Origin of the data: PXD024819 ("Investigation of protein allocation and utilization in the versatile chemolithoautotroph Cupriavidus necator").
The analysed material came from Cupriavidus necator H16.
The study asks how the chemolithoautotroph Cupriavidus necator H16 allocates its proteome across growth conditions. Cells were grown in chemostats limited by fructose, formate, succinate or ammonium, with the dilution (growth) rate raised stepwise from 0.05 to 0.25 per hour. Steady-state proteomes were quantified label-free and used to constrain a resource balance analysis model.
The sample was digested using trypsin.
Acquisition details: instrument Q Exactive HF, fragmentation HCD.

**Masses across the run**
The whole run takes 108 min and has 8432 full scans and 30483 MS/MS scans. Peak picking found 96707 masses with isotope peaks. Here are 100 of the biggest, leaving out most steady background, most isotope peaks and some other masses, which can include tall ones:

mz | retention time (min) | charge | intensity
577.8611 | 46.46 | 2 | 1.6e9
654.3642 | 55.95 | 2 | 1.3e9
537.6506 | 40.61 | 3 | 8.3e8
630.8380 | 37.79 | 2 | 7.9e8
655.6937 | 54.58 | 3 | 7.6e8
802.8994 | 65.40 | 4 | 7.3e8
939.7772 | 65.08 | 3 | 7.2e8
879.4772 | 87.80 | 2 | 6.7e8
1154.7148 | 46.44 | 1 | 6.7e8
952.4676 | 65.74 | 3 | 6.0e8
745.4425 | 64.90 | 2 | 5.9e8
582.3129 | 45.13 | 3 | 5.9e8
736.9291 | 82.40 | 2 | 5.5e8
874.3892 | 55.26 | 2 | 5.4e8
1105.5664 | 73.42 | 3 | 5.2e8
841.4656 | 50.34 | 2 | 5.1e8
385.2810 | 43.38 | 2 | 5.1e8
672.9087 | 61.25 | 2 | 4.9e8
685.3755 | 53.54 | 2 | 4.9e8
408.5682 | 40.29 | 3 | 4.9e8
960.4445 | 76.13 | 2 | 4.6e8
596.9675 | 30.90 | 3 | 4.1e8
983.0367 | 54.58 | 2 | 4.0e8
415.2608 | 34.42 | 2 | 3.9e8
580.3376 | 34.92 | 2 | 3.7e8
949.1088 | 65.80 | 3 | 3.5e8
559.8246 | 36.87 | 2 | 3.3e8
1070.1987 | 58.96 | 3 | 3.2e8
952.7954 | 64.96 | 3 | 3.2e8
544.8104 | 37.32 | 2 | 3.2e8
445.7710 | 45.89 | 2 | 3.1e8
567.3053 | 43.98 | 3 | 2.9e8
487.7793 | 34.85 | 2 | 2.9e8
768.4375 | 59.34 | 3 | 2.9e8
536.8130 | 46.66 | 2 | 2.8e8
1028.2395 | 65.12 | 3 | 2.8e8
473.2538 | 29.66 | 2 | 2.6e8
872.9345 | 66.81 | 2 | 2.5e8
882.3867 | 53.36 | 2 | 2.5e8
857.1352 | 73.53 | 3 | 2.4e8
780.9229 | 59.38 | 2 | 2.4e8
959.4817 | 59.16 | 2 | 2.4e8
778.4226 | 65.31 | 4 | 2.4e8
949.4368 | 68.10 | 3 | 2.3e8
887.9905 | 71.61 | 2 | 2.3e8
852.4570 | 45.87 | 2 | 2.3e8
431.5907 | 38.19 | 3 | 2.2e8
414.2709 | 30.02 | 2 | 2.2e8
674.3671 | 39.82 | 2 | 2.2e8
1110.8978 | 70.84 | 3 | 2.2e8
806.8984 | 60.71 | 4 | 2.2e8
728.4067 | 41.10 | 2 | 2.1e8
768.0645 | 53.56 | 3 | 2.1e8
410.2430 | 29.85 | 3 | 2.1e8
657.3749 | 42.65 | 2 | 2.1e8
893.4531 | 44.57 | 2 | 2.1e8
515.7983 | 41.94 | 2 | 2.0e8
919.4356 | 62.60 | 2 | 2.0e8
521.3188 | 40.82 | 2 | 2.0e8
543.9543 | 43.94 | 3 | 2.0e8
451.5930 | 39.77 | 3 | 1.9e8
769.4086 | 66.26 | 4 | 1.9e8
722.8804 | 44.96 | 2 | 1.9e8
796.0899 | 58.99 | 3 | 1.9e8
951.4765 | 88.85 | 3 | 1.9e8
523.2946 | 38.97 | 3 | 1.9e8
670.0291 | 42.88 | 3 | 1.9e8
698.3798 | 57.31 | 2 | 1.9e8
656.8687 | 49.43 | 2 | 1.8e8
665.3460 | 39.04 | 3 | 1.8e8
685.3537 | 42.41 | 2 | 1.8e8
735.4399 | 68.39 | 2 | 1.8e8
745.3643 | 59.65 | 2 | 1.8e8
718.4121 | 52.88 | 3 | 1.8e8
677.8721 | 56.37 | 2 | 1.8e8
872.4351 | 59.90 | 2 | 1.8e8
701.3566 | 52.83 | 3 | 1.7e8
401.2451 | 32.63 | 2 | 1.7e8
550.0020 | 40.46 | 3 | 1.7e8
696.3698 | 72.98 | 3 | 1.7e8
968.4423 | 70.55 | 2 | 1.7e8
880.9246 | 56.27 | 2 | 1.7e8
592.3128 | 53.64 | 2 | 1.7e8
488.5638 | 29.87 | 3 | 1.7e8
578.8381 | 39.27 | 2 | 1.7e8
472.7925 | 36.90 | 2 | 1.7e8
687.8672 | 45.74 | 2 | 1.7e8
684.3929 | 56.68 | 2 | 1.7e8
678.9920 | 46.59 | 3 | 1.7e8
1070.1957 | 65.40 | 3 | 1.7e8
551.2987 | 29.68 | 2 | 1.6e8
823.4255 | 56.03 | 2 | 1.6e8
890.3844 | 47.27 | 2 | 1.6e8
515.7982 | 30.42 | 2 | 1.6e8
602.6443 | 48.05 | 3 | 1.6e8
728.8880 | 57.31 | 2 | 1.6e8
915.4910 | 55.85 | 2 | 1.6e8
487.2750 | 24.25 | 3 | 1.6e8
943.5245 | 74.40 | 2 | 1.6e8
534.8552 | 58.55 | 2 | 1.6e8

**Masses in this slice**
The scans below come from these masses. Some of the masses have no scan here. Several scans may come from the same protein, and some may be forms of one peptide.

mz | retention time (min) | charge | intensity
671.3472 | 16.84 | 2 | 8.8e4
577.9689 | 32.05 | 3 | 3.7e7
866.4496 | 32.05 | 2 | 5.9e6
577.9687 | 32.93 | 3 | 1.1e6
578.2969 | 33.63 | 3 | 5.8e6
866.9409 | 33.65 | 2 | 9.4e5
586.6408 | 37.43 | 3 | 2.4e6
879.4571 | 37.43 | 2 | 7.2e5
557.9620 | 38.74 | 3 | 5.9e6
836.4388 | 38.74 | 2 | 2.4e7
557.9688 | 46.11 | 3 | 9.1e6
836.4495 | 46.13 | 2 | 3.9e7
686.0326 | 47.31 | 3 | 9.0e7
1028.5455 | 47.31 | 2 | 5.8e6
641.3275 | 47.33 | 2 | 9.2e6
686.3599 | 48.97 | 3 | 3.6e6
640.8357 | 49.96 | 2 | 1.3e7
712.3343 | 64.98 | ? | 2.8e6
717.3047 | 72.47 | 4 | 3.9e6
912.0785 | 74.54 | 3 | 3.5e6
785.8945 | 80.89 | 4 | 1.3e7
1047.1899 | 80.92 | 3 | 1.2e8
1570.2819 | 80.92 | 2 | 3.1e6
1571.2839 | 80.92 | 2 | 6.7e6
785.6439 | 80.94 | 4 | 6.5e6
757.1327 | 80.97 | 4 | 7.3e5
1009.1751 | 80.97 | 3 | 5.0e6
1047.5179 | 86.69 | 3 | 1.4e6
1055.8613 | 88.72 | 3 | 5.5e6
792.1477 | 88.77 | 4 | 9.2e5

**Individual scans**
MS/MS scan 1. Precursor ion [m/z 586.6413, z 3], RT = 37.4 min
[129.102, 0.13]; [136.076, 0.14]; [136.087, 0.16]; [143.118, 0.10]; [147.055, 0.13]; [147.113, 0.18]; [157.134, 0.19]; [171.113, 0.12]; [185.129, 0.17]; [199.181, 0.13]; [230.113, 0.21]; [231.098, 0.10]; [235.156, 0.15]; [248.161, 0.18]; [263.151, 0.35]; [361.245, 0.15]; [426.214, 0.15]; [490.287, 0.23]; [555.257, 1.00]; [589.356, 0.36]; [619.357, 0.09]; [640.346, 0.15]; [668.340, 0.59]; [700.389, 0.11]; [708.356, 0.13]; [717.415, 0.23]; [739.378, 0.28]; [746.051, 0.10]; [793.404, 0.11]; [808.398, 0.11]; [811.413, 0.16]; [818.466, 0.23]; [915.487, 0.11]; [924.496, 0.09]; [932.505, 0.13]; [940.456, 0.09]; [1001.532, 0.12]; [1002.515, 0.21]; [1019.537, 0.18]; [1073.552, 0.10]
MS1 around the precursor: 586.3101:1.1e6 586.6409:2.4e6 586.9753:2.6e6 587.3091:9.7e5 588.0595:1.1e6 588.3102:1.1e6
What each peak is: y1 +K at 147.113; y2 +T at 248.161; y3 +L at 361.245; y4 +E at 490.287; y5 +V at 589.356; y6 +Q at 717.415; y7 +T at 818.466; y8 +N at 932.505; y9 +S at 1019.537; b2 +[Delta:H(2)C(2)]-HV at 263.151; b3 +Y at 426.214; b4 +E at 555.257; b5 +I at 668.340; b6 +A at 739.378; b8 +SN at 940.456; y1-H2O at 129.102; y6-NH3 at 700.389; y8-NH3 at 915.487; y9-H2O at 1001.532; y9-NH3 at 1002.515; y10-NH3 at 1073.552; b7-H2O at 808.398; a1 at 136.087; a2 at 235.156; a5 at 640.346; int IA-CO at 157.134; int IA at 185.129; int TQ at 230.113; imm(Y) at 136.076
Matches:
1. [Delta:H(2)C(2)]-HVYEIASNTQVELTK [very likely, 85%]
2. other [long shot, 15%]
Source protein: Phasin (PHA-granule associated protein) (phaP3, Q0K9Q2)

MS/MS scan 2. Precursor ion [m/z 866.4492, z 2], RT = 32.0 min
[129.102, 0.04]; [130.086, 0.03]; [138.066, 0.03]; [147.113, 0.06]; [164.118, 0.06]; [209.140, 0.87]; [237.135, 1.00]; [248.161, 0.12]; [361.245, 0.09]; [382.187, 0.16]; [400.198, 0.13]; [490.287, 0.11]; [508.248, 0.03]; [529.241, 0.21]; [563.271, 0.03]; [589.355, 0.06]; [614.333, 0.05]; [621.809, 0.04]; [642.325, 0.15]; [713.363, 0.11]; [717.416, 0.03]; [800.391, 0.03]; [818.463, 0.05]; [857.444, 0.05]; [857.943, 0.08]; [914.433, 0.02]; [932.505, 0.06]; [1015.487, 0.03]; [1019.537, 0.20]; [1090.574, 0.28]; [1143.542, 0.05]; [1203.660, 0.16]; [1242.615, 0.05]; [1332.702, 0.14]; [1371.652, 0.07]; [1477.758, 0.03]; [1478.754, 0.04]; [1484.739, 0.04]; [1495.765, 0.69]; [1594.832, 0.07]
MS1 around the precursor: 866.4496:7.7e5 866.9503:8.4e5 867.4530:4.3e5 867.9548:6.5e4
Against scan 1, this peptide measures about 26.02 Da lighter. Shared peaks include that scan's y2, y3, y4, y5, y6, y7, y8 and y9. Shifted by that mass: that scan's b2 to 237.135, b3 to 400.198, b4 to 529.241, b5 to 642.325, b6 to 713.363.
What each peak is: y1 +K at 147.113; y2 +T at 248.161; y3 +L at 361.245; y4 +E at 490.287; y5 +V at 589.355; y6 +Q at 717.416; y7 +T at 818.463; y8 +N at 932.505; y9 +S at 1019.537; y10 +A at 1090.574; y11 +I at 1203.660; y12 +E at 1332.702; y13 +Y at 1495.765; y14 +V at 1594.832; b2 +HV at 237.135; b3 +Y at 400.198; b4 +E at 529.241; b5 +I at 642.325; b6 +A at 713.363; b7 +S at 800.391; b8 +N at 914.433; b9 +T at 1015.487; b9++ at 508.248; b10 +Q at 1143.542; b11 +V at 1242.615; b11++ at 621.809; b12 +E at 1371.652; b13 +L at 1484.739; y1-H2O at 129.102; y1-NH3 at 130.086; y13-H2O at 1477.758; b3-H2O at 382.187; b10-H2O++ at 563.271; a2 at 209.140; a5 at 614.333; parent-H2O++ at 857.444; parent-NH3++ at 857.943; y13-H2O iso1 at 1478.754
Matches:
1. HVYEIASNTQVELTK [near certain, 99%]
Source protein: Phasin (PHA-granule associated protein) (phaP3, Q0K9Q2)

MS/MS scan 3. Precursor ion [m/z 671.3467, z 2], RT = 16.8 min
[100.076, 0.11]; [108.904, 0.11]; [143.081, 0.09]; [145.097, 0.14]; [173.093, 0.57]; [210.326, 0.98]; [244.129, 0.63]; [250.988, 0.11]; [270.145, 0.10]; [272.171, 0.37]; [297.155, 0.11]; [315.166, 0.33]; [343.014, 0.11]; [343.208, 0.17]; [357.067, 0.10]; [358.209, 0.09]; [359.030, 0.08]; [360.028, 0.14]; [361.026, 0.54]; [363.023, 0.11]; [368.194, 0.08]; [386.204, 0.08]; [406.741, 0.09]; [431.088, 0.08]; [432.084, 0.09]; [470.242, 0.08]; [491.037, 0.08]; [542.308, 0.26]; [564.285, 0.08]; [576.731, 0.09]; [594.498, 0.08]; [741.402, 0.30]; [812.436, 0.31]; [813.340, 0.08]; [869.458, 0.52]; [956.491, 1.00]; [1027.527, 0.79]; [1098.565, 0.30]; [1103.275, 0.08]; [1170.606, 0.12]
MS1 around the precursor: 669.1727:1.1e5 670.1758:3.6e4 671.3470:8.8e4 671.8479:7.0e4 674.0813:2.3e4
What each peak is: y2 +PR at 272.171; y3 +A at 343.208; y5 +QA at 542.308; y7 +AQ at 741.402; y8 +A at 812.436; y9 +G at 869.458; y10 +S at 956.491; y11 +A at 1027.527; y12 +A at 1098.565; b2 +TA at 173.093; b3 +A at 244.129; b4 +A at 315.166; b5 +A at 386.204; b4-H2O at 297.155; b5-H2O at 368.194; a2 at 145.097; a5 at 358.209; int AA at 143.081
Matches:
1. TAAAASGAAQQAAPR [near certain, 99%]
Source protein: Phasin (PHA-granule associated protein) (phaP3, Q0K9Q2)

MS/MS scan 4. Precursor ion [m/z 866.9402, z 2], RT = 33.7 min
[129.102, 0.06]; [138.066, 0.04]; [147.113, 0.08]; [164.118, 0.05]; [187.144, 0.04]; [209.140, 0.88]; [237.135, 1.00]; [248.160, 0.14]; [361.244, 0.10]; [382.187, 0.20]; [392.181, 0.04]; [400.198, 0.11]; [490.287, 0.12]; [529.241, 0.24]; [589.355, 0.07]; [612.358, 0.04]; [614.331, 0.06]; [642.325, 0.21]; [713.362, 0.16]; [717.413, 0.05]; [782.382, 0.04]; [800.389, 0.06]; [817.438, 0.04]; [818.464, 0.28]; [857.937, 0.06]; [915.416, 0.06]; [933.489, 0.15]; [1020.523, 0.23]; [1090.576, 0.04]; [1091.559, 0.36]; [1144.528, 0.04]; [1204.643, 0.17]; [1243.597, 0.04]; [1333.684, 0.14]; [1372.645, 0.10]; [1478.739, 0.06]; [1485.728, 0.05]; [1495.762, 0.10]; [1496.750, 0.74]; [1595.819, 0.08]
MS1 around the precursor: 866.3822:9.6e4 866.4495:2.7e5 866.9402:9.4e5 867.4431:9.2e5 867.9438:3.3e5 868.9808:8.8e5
Against scan 2, this peptide measures about 0.98 Da heavier. Shared peaks include scan 2's b7, y1, y2, y3, y4, y5, y6 and y7. Shifted by that mass: scan 2's b8 to 915.416, b10 to 1144.528, b11 to 1243.597, b12 to 1372.645, b13 to 1485.728.
What each peak is: y1 +K at 147.113; y2 +T at 248.160; y3 +L at 361.244; y4 +E at 490.287; y5 +V at 589.355; y6 +Q at 717.413; y7 +T at 818.464; y8 +N[Deamidated] at 933.489; y9 +S at 1020.523; y10 +A at 1091.559; y11 +I at 1204.643; y12 +E at 1333.684; y13 +Y at 1496.750; y14 +V at 1595.819; b2 +HV at 237.135; b3 +Y at 400.198; b4 +E at 529.241; b5 +I at 642.325; b6 +A at 713.362; b7 +S at 800.389; b8 +N[Deamidated] at 915.416; b10 +TQ at 1144.528; b11 +V at 1243.597; b12 +E at 1372.645; b13 +L at 1485.728; y1-H2O at 129.102; y13-H2O at 1478.739; b3-H2O at 382.187; b7-H2O at 782.382; a2 at 209.140; a5 at 614.331; parent-H2O++ at 857.937; int VYE at 392.181
Matches:
1. HVYEIASN[Deamidated]TQVELTK [near certain, 99%]
Source protein: Phasin (PHA-granule associated protein) (phaP3, Q0K9Q2)

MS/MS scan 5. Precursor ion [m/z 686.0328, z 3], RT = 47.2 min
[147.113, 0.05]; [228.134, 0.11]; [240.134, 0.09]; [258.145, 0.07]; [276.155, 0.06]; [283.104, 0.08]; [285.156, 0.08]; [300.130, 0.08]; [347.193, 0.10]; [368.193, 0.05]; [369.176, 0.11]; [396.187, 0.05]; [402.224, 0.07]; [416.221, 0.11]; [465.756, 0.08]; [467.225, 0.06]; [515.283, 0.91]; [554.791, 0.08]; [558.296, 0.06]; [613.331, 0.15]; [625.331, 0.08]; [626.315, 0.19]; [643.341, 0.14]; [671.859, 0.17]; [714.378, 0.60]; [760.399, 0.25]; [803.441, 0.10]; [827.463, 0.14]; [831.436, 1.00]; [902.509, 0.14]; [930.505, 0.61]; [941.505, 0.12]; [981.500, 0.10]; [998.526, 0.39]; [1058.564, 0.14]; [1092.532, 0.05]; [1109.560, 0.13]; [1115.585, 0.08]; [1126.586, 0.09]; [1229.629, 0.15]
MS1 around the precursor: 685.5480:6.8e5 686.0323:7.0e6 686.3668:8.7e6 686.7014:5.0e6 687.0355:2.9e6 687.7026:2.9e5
What each peak is: y1 +K at 147.113; y2 +E at 276.155; y3 +A at 347.193; y5 +PA at 515.283; y5++ at 258.145; y6 +Q at 643.341; y7 +A at 714.378; y8 +L at 827.463; y9 +N at 941.505; y10 +G at 998.526; y11 +Q at 1126.586; b5 at 613.331; b6 +F at 760.399; b7 +A at 831.436; b7++ at 416.221; b8 +V at 930.505; b8++ at 465.756; b9 +Q at 1058.564; b10 +G at 1115.585; b10++ at 558.296; b11 +N at 1229.629; b12++ +L at 671.859; y6-H2O at 625.331; y6-NH3 at 626.315; y10-NH3 at 981.500; y11-NH3 at 1109.560; y11-H2O++ at 554.791; b3-NH3 at 368.193; a7 at 803.441; a8 at 902.509; int VQ at 228.134; int PAA at 240.134; int VQG at 285.156; int QGN at 300.130; int PAAE at 369.176
Matches:
1. DLREVFAVQGNLAQPAAEK [near certain, 99%]
Source protein: Phasin (PHA-granule associated protein) (phaP3, Q0K9Q2)

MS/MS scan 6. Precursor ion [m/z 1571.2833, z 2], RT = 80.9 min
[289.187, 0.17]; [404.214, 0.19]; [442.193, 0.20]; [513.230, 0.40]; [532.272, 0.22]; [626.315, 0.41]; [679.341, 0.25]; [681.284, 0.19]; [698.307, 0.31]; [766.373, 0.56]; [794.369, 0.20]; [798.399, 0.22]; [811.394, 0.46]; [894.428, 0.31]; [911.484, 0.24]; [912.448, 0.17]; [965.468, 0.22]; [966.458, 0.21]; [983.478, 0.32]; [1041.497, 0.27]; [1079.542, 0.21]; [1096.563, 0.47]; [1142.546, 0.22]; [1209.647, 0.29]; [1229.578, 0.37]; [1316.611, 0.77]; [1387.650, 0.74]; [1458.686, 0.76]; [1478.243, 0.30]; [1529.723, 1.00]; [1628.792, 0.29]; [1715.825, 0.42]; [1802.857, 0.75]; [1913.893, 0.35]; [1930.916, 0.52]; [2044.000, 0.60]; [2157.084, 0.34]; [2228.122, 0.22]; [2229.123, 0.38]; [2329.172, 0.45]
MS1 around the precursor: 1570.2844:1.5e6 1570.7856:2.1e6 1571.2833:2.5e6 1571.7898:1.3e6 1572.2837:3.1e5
What each peak is: y3 +AAK at 289.187; y4 +D at 404.214; y5 +Q at 532.272; y6 +F at 679.341; y7 +S at 766.373; y8 +Q at 894.428; y9 +F at 1041.497; y10 +T at 1142.546; y11 +S at 1229.578; y12 +S at 1316.611; y13 +A at 1387.650; y14 +A at 1458.686; y15 +A at 1529.723; y16 +V at 1628.792; y17 +S at 1715.825; y18 +S at 1802.857; y19 +Q at 1930.916; y20 +L at 2044.000; y21 +L at 2157.084; y22 +A at 2228.122; y23 +T at 2329.172; b8 at 698.307; b9 +I at 811.394; b10 +T at 912.448; b11 +A at 983.478; b12 +L at 1096.563; b13 +L at 1209.647; y19-NH3 at 1913.893; b8-NH3 at 681.284; b9-NH3 at 794.369; b11-H2O at 965.468; b11-NH3 at 966.458; b12-NH3 at 1079.542; int PAGSE at 442.193; int PAGSEA at 513.230; y22 iso1 at 2229.123
Matches:
1. NAPAGSEAITALLQSSVAAASSTFQSFQDAAK isolated at M+2 [near certain, 99%]
Source protein: Phasin (PHA-granule associated protein) (phaP3, Q0K9Q2)

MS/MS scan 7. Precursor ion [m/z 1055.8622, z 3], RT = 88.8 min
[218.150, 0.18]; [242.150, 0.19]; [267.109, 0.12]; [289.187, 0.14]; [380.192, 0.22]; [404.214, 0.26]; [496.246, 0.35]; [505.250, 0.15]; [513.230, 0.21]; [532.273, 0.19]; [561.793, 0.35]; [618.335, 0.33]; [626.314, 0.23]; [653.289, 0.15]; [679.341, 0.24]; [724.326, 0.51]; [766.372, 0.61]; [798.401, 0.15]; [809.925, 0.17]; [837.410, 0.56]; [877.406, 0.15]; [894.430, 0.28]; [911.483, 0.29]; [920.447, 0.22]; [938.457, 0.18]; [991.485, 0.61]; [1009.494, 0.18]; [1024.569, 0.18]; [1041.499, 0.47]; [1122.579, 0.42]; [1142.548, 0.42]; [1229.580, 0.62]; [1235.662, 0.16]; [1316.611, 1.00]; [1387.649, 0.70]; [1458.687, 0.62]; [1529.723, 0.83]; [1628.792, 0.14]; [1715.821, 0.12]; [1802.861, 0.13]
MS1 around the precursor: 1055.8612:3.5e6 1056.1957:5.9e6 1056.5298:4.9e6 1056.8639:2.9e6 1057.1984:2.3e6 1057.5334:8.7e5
What each peak is: y2 +AK at 218.150; y3 +A at 289.187; y4 +D at 404.214; y5 +Q at 532.273; y6 +F at 679.341; y7 +S at 766.372; y8 +Q at 894.430; y9 +F at 1041.499; y10 +T at 1142.548; y11 +S at 1229.580; y12 +S at 1316.611; y13 +A at 1387.649; y14 +A at 1458.687; y15 +A at 1529.723; y16 +V at 1628.792; y17 +S at 1715.821; y18 +S at 1802.861; b4 at 380.192; b7 +GSE at 653.289; b8 +A at 724.326; b9 +I at 837.410; b10 +T at 938.457; b11 +A at 1009.494; b12 +L at 1122.579; b13 +L at 1235.662; y8-NH3 at 877.406; b10-H2O at 920.447; b11-H2O at 991.485; int LQ at 242.150; int PAGSEA at 513.230
Matches:
1. [Delta:H(2)C(2)]-NAPAGSEAITALLQSSVAAASSTFQSFQDAAK [toss-up, 40%]
2. other [toss-up, 60%]
Source protein: Phasin (PHA-granule associated protein) (phaP3, Q0K9Q2), if the peptide is right

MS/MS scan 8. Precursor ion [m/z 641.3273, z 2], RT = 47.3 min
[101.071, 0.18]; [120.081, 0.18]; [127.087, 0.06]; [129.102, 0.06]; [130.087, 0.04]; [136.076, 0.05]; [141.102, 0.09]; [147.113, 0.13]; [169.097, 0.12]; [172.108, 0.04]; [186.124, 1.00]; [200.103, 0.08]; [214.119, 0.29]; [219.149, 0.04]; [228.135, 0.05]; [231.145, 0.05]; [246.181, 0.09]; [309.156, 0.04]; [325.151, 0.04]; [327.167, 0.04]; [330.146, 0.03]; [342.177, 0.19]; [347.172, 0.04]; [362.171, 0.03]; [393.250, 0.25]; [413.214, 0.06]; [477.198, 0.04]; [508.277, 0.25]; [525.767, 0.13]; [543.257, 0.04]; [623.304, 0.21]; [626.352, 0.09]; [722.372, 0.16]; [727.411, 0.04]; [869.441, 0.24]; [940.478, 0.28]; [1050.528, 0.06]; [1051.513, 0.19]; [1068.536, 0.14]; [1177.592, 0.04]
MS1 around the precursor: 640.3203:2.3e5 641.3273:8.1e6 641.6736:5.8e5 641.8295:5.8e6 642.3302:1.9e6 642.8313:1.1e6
What each peak is: y1 +K at 147.113; y2 +V at 246.181; y3 +F at 393.250; y4 +N[Deamidated] at 508.277; y5 +D at 623.304; y6 +V at 722.372; y7 +F at 869.441; y8 +A at 940.478; y9 +Q at 1068.536; b2 +NV at 214.119; b3 +Q at 342.177; b4 +A at 413.214; y1-H2O at 129.102; y1-NH3 at 130.087; y9-H2O at 1050.528; y9-NH3 at 1051.513; y9-H2O++ at 525.767; b3-NH3 at 325.151; b5-NH3 at 543.257; a2 at 186.124; int QA-CO at 172.108; int QA at 200.103; int VQ at 228.135; int QAF at 347.172; int FVD at 362.171; int FVDN[Deamidated] at 477.198; imm(Q) at 101.071; imm(F) at 120.081
Matches:
1. NVQAFVDN[Deamidated]FVK [near certain, 99%]
Source protein: Phasin (PHA-granule associated protein) (phaP3, Q0K9Q2)

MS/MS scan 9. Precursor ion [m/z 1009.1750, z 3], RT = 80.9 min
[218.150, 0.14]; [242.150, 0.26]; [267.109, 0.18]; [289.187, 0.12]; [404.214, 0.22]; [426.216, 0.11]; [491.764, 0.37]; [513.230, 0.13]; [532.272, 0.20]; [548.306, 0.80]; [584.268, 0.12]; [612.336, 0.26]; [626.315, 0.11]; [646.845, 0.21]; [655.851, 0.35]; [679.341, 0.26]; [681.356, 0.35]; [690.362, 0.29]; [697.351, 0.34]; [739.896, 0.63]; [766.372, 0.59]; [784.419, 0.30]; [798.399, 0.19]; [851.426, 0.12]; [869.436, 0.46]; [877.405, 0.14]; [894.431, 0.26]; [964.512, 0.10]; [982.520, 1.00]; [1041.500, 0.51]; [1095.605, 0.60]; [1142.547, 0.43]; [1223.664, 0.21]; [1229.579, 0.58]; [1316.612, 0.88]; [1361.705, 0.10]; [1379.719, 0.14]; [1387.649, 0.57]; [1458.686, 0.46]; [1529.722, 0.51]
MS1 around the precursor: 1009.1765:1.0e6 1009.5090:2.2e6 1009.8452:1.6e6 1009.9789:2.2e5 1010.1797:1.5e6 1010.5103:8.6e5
What each peak is: y2 +AK at 218.150; y3 +A at 289.187; y4 +D at 404.214; y5 +Q at 532.272; y6 +F at 679.341; y7 +S at 766.372; y8 +Q at 894.431; y9 +F at 1041.500; y10 +T at 1142.547; y11 +S at 1229.579; y12 +S at 1316.612; y13 +A at 1387.649; y14 +A at 1458.686; y15 +A at 1529.722; b6 at 513.230; b7 +A at 584.268; b8 +I at 697.351; b9 +T at 798.399; b10 +A at 869.436; b11 +L at 982.520; b12 +L at 1095.605; b13 +Q at 1223.664; y8-NH3 at 877.405; b10-H2O at 851.426; b11-H2O at 964.512; b15-H2O at 1379.719; int LQ at 242.150
Matches:
1. APAGSEAITALLQSSVAAASSTFQSFQDAAK [near certain, 98%]
Source protein: Phasin (PHA-granule associated protein) (phaP3, Q0K9Q2)

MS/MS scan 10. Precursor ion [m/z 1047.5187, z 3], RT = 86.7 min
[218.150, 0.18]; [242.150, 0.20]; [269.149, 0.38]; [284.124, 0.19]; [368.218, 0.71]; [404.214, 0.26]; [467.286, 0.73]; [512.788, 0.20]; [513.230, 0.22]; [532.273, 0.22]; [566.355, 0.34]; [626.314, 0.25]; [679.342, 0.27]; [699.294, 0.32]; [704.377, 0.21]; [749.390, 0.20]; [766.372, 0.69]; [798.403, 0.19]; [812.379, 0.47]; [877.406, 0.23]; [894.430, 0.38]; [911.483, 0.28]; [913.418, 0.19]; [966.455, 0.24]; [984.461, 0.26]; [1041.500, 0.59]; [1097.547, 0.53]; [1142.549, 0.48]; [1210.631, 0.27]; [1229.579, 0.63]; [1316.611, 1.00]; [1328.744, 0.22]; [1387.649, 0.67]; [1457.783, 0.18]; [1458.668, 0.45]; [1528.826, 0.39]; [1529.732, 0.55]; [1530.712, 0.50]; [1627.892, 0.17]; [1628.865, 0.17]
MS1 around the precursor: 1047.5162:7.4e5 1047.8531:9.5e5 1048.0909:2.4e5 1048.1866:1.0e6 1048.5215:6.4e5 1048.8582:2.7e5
Against scan 9, the neutral mass is about 115.03 Da heavier. Shared peaks include that scan's y7, y8, y9, y10, y11, y12, y13 and y15. Moved by the same mass: scan 9's b7 to 699.294 (b8 here), b8 to 812.379 (b9 here), b9 to 913.418 (b10 here), b10 to 984.461 (b11 here), b11 to 1097.547 (b12 here).
What each peak is: y2 +AK at 218.150; y4 +DA at 404.214; y5 +Q at 532.273; y6 +F at 679.342; y7 +S at 766.372; y8 +Q at 894.430; y9 +F at 1041.500; y10 +T at 1142.549; y11 +S at 1229.579; y12 +S at 1316.611; y13 +A at 1387.649; y15 +AA at 1529.732; b3 +N[Deamidated]AP at 284.124; b8 at 699.294; b9 +I at 812.379; b10 +T at 913.418; b11 +A at 984.461; b12 +L at 1097.547; b13 +L at 1210.631; y8-NH3 at 877.406; b11-H2O at 966.455; int LQ at 242.150; int PAGSEA at 513.230
Matches:
1. N[Deamidated]APAGSEAITALLQSSVAAASSTFQSFQDAAK [very likely, 95%]
Source protein: Phasin (PHA-granule associated protein) (phaP3, Q0K9Q2)

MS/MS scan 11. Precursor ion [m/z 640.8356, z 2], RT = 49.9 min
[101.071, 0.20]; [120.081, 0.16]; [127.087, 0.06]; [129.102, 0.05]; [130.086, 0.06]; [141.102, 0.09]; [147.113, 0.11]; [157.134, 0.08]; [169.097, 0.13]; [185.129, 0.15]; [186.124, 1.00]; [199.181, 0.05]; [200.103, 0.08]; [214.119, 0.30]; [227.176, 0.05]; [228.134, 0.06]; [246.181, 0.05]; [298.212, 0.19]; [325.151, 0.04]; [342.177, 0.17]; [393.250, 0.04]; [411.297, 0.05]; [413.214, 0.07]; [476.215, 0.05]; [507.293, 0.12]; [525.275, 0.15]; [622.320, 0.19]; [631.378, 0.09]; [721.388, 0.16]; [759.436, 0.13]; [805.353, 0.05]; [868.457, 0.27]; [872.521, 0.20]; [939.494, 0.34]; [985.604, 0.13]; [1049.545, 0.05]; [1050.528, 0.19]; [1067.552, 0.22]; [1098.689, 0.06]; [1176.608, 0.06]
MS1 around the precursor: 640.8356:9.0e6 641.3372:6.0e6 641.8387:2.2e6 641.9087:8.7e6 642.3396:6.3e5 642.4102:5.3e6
Compared with scan 8, the neutral mass is about 0.98 Da lighter. Recurring here: that scan's b2, b3, b4, y1, y2 and y3. Shifted by that mass: that scan's y4 to 507.293, y5 to 622.320, y6 to 721.388, y7 to 868.457, y8 to 939.494.
What each peak is: y1 +K at 147.113; y2 +V at 246.181; y3 +F at 393.250; y4 +N at 507.293; y5 +D at 622.320; y6 +V at 721.388; y7 +F at 868.457; y8 +A at 939.494; y9 +Q at 1067.552; b2 +NV at 214.119; b3 +Q at 342.177; b4 +A at 413.214; y1-H2O at 129.102; y1-NH3 at 130.086; y9-H2O at 1049.545; y9-NH3 at 1050.528; y9-H2O++ at 525.275; b3-NH3 at 325.151; a2 at 186.124; int QA at 200.103; int VQ at 228.134; int FVDN at 476.215; imm(Q) at 101.071; imm(F) at 120.081
Matches:
1. NVQAFVDNFVK [near certain, 99%]
Source protein: Phasin (PHA-granule associated protein) (phaP3, Q0K9Q2)

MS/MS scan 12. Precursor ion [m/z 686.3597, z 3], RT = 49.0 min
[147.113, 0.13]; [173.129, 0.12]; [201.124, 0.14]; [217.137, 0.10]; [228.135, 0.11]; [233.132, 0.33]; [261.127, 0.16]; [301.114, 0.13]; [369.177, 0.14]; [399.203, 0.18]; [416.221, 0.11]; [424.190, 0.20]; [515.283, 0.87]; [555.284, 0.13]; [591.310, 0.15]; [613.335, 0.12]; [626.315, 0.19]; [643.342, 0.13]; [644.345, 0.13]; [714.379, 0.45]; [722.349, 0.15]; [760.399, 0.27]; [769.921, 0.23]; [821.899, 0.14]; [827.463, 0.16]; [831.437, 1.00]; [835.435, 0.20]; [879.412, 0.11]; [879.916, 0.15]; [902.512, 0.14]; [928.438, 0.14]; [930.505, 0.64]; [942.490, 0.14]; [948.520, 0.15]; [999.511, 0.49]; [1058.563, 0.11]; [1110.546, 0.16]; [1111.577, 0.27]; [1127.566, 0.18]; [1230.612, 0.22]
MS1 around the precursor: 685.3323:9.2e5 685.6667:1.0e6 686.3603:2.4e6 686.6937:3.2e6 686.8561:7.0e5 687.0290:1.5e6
Relative to scan 5, this peptide measures about 0.98 Da heavier. Shared peaks include scan 5's b7++, b8, b9, y1, y5, y6, y7 and y8. Shifted by that mass: scan 5's b11 to 1230.612, y9 to 942.490, y10 to 999.511, y11 to 1127.566.
What each peak is: y1 +K at 147.113; y5 at 515.283; y6 +Q at 643.342; y7 +A at 714.379; y8 +L at 827.463; y9 +N[Deamidated] at 942.490; y10 +G at 999.511; y11 +Q at 1127.566; b5 at 613.335; b6 +F at 760.399; b7 +A at 831.437; b7++ at 416.221; b8 +V at 930.505; b9 +Q at 1058.563; b11 +GN[Deamidated] at 1230.612; y6-NH3 at 626.315; y11-NH3 at 1110.546; y11-H2O++ at 555.284; a2 at 201.124; a8 at 902.512; int VQ at 228.135; int QGN[Deamidated] at 301.114; int PAAE at 369.177
Matches:
1. DLREVFAVQGN[Deamidated]LAQPAAEK [near certain, 98%]
Source protein: Phasin (PHA-granule associated protein) (phaP3, Q0K9Q2)

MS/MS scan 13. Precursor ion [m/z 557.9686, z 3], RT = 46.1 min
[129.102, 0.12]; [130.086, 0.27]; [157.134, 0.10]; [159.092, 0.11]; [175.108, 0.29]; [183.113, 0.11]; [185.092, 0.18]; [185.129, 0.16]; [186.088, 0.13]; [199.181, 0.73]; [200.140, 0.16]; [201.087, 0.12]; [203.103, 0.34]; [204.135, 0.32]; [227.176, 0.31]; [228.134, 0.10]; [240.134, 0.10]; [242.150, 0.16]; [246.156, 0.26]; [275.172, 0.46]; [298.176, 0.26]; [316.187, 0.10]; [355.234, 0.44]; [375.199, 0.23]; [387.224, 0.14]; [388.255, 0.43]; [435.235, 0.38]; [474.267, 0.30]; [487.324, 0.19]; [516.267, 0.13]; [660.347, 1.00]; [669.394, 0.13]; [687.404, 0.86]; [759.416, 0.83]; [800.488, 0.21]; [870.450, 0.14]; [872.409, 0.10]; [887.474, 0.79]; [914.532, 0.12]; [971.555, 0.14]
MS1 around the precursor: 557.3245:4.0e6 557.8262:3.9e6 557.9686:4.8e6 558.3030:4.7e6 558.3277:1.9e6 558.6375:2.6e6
What each peak is: y2 +GK at 204.135; y3 +A at 275.172; y4 +L at 388.255; y5 +V at 487.324; y7 +EA at 687.404; y8 +I at 800.488; y9 +N at 914.532; y10 +G at 971.555; b2 +TT at 203.103; b3 +L at 316.187; b4 +A at 387.224; b5 +E at 516.267; b9 at 872.409; y1-H2O at 129.102; y1-NH3 at 130.086; y7-H2O at 669.394; b2-H2O at 185.092; b3-H2O at 298.176; a2 at 175.108; int LA-CO at 157.134; int LA at 185.129; int GQ at 186.088; int NI-CO at 200.140; int AE at 201.087; int NI at 228.134; int LAG at 242.150
Matches:
1. TTLAEGQGNIEAVLAGK [near certain, 99%]
Source protein: Phasin (PHA-granule associated protein) (phaP3, Q0K9Q2)
Another precursor seems to contribute: LLQVWVEAR (2+), giving b2 at 227.176; y2 at 246.156; b3 at 355.234; y3 at 375.199; y4 at 474.267; y5 at 660.347; y6 at 759.416; y7 at 887.474

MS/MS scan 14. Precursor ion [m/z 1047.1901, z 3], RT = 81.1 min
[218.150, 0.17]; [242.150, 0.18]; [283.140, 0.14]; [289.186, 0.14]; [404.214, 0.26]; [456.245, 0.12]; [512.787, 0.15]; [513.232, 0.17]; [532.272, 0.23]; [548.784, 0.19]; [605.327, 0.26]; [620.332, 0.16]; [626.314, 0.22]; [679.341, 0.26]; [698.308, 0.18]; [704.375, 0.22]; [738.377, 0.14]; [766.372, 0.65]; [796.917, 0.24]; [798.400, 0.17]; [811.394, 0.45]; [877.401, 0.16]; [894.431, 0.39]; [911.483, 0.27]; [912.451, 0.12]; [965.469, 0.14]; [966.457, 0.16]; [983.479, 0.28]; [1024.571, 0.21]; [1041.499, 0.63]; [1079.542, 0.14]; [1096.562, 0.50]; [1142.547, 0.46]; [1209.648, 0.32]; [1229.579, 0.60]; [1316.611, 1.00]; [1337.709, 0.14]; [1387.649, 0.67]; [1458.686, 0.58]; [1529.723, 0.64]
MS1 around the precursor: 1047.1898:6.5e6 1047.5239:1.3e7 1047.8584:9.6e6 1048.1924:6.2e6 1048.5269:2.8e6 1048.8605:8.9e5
Against scan 10, the neutral mass is about 0.99 Da lighter. Recurring here: that scan's y7, y8, y9, y10, y11, y12, y13 and y15. Moved by the same mass: scan 10's b3 to 283.140, b8 to 698.308, b9 to 811.394, b11 to 983.479, b12 to 1096.562.
What each peak is: y2 +AK at 218.150; y3 +A at 289.186; y4 +D at 404.214; y5 +Q at 532.272; y6 +F at 679.341; y7 +S at 766.372; y8 +Q at 894.431; y9 +F at 1041.499; y10 +T at 1142.547; y11 +S at 1229.579; y12 +S at 1316.611; y13 +A at 1387.649; y14 +A at 1458.686; y15 +A at 1529.723; b3 +NAP at 283.140; b8 at 698.308; b9 +I at 811.394; b11 +TA at 983.479; b12 +L at 1096.562; b13 +L at 1209.648; b14 +Q at 1337.709; y8-NH3 at 877.401; b11-H2O at 965.469; b11-NH3 at 966.457; b12-NH3 at 1079.542; int LQ at 242.150; int PAGSEA at 513.232
Matches:
1. NAPAGSEAITALLQSSVAAASSTFQSFQDAAK [near certain, 99%]
Source protein: Phasin (PHA-granule associated protein) (phaP3, Q0K9Q2)

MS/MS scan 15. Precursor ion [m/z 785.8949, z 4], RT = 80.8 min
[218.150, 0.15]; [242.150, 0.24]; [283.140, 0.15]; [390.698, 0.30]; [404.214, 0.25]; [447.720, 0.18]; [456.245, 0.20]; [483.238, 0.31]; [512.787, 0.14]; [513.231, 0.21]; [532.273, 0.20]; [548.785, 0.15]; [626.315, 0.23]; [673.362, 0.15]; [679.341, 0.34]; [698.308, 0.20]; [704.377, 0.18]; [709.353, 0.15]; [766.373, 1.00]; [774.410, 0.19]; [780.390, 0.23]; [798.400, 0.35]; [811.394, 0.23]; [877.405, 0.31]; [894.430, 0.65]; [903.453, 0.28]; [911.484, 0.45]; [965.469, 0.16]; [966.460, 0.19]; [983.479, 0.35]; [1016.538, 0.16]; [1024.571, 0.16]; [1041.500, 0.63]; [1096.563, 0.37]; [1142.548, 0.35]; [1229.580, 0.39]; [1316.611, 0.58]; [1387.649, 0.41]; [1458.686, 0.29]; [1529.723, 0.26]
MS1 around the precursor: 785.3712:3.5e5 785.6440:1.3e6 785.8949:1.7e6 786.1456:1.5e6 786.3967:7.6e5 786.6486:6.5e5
What each peak is: y2 +AK at 218.150; y4 +DA at 404.214; y5 +Q at 532.273; y6 +F at 679.341; y7 +S at 766.373; y8 +Q at 894.430; y8++ at 447.720; y9 +F at 1041.500; y10 +T at 1142.548; y11 +S at 1229.580; y12 +S at 1316.611; y13 +A at 1387.649; y14 +A at 1458.686; y15 +A at 1529.723; b3 +NAP at 283.140; b8 at 698.308; b9 +I at 811.394; b11 +TA at 983.479; b12 +L at 1096.563; y8-NH3 at 877.405; b11-H2O at 965.469; b11-NH3 at 966.460; int LQ at 242.150; int PAGSEA at 513.231
Matches:
1. NAPAGSEAITALLQSSVAAASSTFQSFQDAAK isolated at M+1 [near certain, 99%]
Source protein: Phasin (PHA-granule associated protein) (phaP3, Q0K9Q2)

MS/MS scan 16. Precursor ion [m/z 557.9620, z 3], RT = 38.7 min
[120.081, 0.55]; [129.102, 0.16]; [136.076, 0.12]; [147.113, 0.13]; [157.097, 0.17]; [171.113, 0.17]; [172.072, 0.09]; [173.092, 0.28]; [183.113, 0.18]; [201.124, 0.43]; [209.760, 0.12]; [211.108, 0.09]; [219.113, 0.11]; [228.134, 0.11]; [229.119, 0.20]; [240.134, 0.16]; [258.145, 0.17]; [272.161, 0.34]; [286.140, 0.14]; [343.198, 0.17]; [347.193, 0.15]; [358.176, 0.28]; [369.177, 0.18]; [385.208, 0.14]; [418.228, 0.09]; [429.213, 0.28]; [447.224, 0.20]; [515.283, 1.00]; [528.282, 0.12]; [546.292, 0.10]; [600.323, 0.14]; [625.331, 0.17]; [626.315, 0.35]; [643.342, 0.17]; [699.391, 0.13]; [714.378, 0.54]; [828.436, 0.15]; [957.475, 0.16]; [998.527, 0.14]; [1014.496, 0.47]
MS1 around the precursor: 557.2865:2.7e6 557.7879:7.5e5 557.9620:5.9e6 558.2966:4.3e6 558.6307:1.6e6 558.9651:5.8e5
Compared with scan 5, the neutral mass is about 384.21 Da lighter. Recurring here: scan 5's y1, y3, y5, y5++, y6, y7 and y10. Moved by the same mass: scan 5's b5 to 229.119 (b2 here), b7 to 447.224 (b4 here), b8 to 546.292 (b5 here).
What each peak is: y1 +K at 147.113; y3 +AE at 347.193; y4 +A at 418.228; y5 +P at 515.283; y5++ at 258.145; y6 +Q at 643.342; y7 +A at 714.378; y10 +GNL at 998.527; b2 +EV at 229.119; b4 +FA at 447.224; b5 +V at 546.292; y1-H2O at 129.102; y6-H2O at 625.331; y6-NH3 at 626.315; b2-H2O at 211.108; b3-H2O at 358.176; b4-H2O at 429.213; b5-H2O at 528.282; a2 at 201.124; int AV at 171.113; int GN at 172.072; int FA at 219.113; int VQ at 228.134; int PAA at 240.134; int PAAE at 369.177; imm(F) at 120.081
Matches:
1. EVFAVQGNLAQPAAEK [near certain, 99%]
Source protein: Phasin (PHA-granule associated protein) (phaP3, Q0K9Q2)

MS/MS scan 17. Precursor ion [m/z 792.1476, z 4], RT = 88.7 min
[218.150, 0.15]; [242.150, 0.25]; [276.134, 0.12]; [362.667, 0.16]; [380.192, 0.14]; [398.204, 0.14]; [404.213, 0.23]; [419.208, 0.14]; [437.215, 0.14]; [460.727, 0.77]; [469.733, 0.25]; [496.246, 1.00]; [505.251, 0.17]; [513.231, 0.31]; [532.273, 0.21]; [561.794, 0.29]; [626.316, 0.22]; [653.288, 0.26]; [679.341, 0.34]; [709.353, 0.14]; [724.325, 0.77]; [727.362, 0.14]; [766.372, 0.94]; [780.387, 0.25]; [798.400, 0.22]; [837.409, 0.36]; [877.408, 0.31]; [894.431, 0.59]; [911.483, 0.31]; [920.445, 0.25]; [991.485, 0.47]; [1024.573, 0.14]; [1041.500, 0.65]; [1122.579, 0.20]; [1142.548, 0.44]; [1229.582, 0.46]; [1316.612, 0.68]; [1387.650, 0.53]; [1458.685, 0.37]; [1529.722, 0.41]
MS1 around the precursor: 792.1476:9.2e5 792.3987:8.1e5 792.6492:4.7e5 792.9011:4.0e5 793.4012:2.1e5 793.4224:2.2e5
Compared with scan 14, this peptide measures about 26.01 Da heavier. Recurring here: scan 14's y8, y9, y10, y11, y12, y13, y14 and y15. Moved by the same mass: scan 14's b8 to 724.325, b9 to 837.409, b12 to 1122.579.
What each peak is: y2 +AK at 218.150; y4 +DA at 404.213; y5 +Q at 532.273; y6 +F at 679.341; y7 +S at 766.372; y8 +Q at 894.431; y9 +F at 1041.500; y10 +T at 1142.548; y11 +S at 1229.582; y12 +S at 1316.612; y13 +A at 1387.650; y14 +A at 1458.685; y15 +A at 1529.722; b4 at 380.192; b5 +G at 437.215; b7 +SE at 653.288; b8 +A at 724.325; b9 +I at 837.409; b12 +TAL at 1122.579; y8-NH3 at 877.408; b5-H2O at 419.208; b10-H2O at 920.445; b11-H2O at 991.485; int LQ at 242.150; int FQ at 276.134; int PAGSEA at 513.231
Matches:
1. [Delta:H(2)C(2)]-NAPAGSEAITALLQSSVAAASSTFQSFQDAAK [toss-up, 60%]
2. other [toss-up, 40%]
Source protein: Phasin (PHA-granule associated protein) (phaP3, Q0K9Q2), if the peptide is right

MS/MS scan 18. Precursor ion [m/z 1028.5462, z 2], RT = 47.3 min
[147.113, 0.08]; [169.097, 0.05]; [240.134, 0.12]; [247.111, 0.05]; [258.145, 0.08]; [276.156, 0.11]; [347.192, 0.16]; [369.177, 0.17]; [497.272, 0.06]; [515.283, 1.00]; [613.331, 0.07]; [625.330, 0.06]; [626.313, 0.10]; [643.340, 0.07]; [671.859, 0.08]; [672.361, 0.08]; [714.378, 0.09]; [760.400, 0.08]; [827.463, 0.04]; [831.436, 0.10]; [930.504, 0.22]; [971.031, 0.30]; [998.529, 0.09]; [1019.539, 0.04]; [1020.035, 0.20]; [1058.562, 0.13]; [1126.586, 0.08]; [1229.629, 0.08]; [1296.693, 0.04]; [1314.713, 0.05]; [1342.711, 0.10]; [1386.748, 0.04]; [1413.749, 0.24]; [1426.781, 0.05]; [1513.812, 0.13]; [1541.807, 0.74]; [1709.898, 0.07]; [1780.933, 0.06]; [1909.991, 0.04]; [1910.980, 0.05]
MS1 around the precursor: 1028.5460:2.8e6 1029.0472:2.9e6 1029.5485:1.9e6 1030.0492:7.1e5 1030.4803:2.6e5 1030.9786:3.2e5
The same neutral mass as scan 5, at another charge and at about the same time. The peaks in common include scan 5's y2, y3, y5, y6, y7, y8, y10 and y11.
What each peak is: y1 +K at 147.113; y2 +E at 276.156; y3 +A at 347.192; y5 +PA at 515.283; y6 +Q at 643.340; y7 +A at 714.378; y8 +L at 827.463; y10 +GN at 998.529; y11 +Q at 1126.586; y13 +AV at 1296.693; y18++ at 971.031; b5 at 613.331; b6 +F at 760.400; b7 +A at 831.436; b8 +V at 930.504; b9 +Q at 1058.562; b11 +GN at 1229.629; b12 +L at 1342.711; b12++ at 671.859; b13 +A at 1413.749; b14 +Q at 1541.807; b16 +PA at 1709.898; b17 +A at 1780.933; b18 +E at 1909.991; y2-H2O at 258.145; y5-H2O at 497.272; y6-H2O at 625.330; y6-NH3 at 626.313; a12 at 1314.713; a14 at 1513.812; parent-H2O++ at 1019.539; parent-NH3++ at 1020.035; int PA at 169.097; int PAA at 240.134; int PAAE at 369.177; b12++ iso1 at 672.361; b18 iso1 at 1910.980
Matches:
1. DLREVFAVQGNLAQPAAEK [near certain, 99%]
Source protein: Phasin (PHA-granule associated protein) (phaP3, Q0K9Q2)

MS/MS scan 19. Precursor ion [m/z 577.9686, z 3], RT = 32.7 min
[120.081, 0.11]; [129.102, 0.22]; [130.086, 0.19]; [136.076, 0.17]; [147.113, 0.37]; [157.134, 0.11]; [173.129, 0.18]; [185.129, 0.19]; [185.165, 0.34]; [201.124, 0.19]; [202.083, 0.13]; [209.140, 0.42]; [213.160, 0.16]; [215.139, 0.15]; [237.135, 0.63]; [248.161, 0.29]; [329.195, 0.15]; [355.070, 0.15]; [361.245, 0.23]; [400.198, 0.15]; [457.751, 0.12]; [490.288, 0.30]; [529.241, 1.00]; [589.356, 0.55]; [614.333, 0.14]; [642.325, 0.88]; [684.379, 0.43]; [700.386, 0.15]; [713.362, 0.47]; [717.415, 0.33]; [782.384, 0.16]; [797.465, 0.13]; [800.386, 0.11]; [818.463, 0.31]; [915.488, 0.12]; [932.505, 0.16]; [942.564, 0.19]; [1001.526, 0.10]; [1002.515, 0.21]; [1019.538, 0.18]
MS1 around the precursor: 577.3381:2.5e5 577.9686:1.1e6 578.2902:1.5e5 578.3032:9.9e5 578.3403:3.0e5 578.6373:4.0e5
Same neutral mass as scan 2, in a different charge state. The peaks in common include scan 2's y2, y3, y4, y5, y6, y7, y8 and y9.
What each peak is: y1 +K at 147.113; y2 +T at 248.161; y3 +L at 361.245; y4 +E at 490.288; y5 +V at 589.356; y6 +Q at 717.415; y7 +T at 818.463; y8 +N at 932.505; y9 +S at 1019.538; b2 +HV at 237.135; b3 +Y at 400.198; b4 +E at 529.241; b5 +I at 642.325; b6 +A at 713.362; y1-H2O at 129.102; y1-NH3 at 130.086; y6-NH3 at 700.386; y8-H2O++ at 457.751; y9-H2O at 1001.526; y9-NH3 at 1002.515; b7-H2O at 782.384; a2 at 209.140; a5 at 614.333; int IA-CO at 157.134; int IA at 185.129; int SN at 202.083; int LT at 215.139; imm(Y) at 136.076
Matches:
1. HVYEIASNTQVELTK [near certain, 99%]
Source protein: Phasin (PHA-granule associated protein) (phaP3, Q0K9Q2)

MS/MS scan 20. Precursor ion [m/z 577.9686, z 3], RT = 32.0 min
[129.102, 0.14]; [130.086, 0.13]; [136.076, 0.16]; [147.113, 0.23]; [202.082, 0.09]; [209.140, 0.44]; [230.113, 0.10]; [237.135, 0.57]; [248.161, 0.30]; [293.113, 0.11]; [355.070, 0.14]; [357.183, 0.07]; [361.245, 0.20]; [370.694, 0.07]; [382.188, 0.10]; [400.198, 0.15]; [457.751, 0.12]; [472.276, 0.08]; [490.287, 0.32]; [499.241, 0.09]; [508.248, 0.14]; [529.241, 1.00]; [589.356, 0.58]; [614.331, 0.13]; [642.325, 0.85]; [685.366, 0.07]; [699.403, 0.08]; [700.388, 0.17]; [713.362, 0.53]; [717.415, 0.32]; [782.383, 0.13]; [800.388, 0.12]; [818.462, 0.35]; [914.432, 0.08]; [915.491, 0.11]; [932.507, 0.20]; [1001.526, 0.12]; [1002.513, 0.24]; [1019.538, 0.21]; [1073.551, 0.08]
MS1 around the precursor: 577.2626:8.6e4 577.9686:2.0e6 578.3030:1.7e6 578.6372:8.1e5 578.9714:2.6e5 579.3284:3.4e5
The same precursor as scan 19. Shared peaks include that scan's y2, y3, y4, y5, y6, y7, y8 and y9.
What each peak is: y1 +K at 147.113; y2 +T at 248.161; y3 +L at 361.245; y4 +E at 490.287; y5 +V at 589.356; y6 +Q at 717.415; y7 +T at 818.462; y8 +N at 932.507; y9 +S at 1019.538; b2 +HV at 237.135; b3 +Y at 400.198; b4 +E at 529.241; b5 +I at 642.325; b6 +A at 713.362; b6++ at 357.183; b7 +S at 800.388; b8 +N at 914.432; b9++ +T at 508.248; y1-H2O at 129.102; y1-NH3 at 130.086; y4-H2O at 472.276; y6-H2O at 699.403; y6-NH3 at 700.388; y8-H2O++ at 457.751; y9-H2O at 1001.526; y9-NH3 at 1002.513; y10-NH3 at 1073.551; b3-H2O at 382.188; b7-H2O at 782.383; b9-H2O++ at 499.241; a2 at 209.140; a5 at 614.331; a6 at 685.366; int SN at 202.082; int TQ at 230.113; int YE at 293.113; imm(Y) at 136.076
Matches:
1. HVYEIASNTQVELTK [near certain, 99%]
Source protein: Phasin (PHA-granule associated protein) (phaP3, Q0K9Q2)

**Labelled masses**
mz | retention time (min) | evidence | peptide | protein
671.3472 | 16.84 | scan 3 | TAAAASGAAQQAAPR | phaP3
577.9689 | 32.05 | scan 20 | HVYEIASNTQVELTK | phaP3
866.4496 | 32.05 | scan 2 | HVYEIASNTQVELTK | phaP3
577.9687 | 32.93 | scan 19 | HVYEIASNTQVELTK | phaP3
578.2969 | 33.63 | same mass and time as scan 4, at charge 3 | HVYEIASN[Deamidated]TQVELTK | phaP3
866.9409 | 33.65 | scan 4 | HVYEIASN[Deamidated]TQVELTK | phaP3
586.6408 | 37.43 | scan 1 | [Delta:H(2)C(2)]-HVYEIASNTQVELTK | phaP3
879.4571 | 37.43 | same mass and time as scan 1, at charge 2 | [Delta:H(2)C(2)]-HVYEIASNTQVELTK | phaP3
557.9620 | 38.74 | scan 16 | EVFAVQGNLAQPAAEK | phaP3
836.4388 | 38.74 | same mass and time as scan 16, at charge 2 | EVFAVQGNLAQPAAEK | phaP3
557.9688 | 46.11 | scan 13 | TTLAEGQGNIEAVLAGK | phaP3
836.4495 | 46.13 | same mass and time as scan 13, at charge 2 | TTLAEGQGNIEAVLAGK | phaP3
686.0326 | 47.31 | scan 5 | DLREVFAVQGNLAQPAAEK | phaP3
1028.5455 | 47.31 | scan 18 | DLREVFAVQGNLAQPAAEK | phaP3
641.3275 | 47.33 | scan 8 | NVQAFVDN[Deamidated]FVK | phaP3
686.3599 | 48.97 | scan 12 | DLREVFAVQGN[Deamidated]LAQPAAEK | phaP3
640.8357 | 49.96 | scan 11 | NVQAFVDNFVK | phaP3
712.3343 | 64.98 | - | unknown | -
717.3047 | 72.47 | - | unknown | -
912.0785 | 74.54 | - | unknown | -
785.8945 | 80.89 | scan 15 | NAPAGSEAITALLQSSVAAASSTFQSFQDAAK isolated at M+1 | phaP3
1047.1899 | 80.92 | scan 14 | NAPAGSEAITALLQSSVAAASSTFQSFQDAAK | phaP3
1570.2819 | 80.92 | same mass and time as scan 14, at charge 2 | NAPAGSEAITALLQSSVAAASSTFQSFQDAAK | phaP3
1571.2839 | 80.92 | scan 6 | NAPAGSEAITALLQSSVAAASSTFQSFQDAAK isolated at M+2 | phaP3
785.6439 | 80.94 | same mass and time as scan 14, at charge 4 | NAPAGSEAITALLQSSVAAASSTFQSFQDAAK | phaP3
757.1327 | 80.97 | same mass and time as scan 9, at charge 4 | APAGSEAITALLQSSVAAASSTFQSFQDAAK | phaP3
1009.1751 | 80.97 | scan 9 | APAGSEAITALLQSSVAAASSTFQSFQDAAK | phaP3
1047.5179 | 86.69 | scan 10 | N[Deamidated]APAGSEAITALLQSSVAAASSTFQSFQDAAK | phaP3
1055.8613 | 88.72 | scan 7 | [Delta:H(2)C(2)]-NAPAGSEAITALLQSSVAAASSTFQSFQDAAK (only a guess) | phaP3, if the peptide is right
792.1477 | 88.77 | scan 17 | [Delta:H(2)C(2)]-NAPAGSEAITALLQSSVAAASSTFQSFQDAAK (uncertain) | phaP3, if the peptide is right

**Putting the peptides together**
- Scans 1, 2, 3, 4, 5, 6, 8, 9, 10, 11, 12, 13, 14, 15, 16, 18, 19 and 20: 8 peptides of Phasin (PHA-granule associated protein) (phaP3, Q0K9Q2). These scans cover residues 44-79, 86-100, 112-154 and 167-181 of its 185 residues. Scans 7 and 17 may belong here too.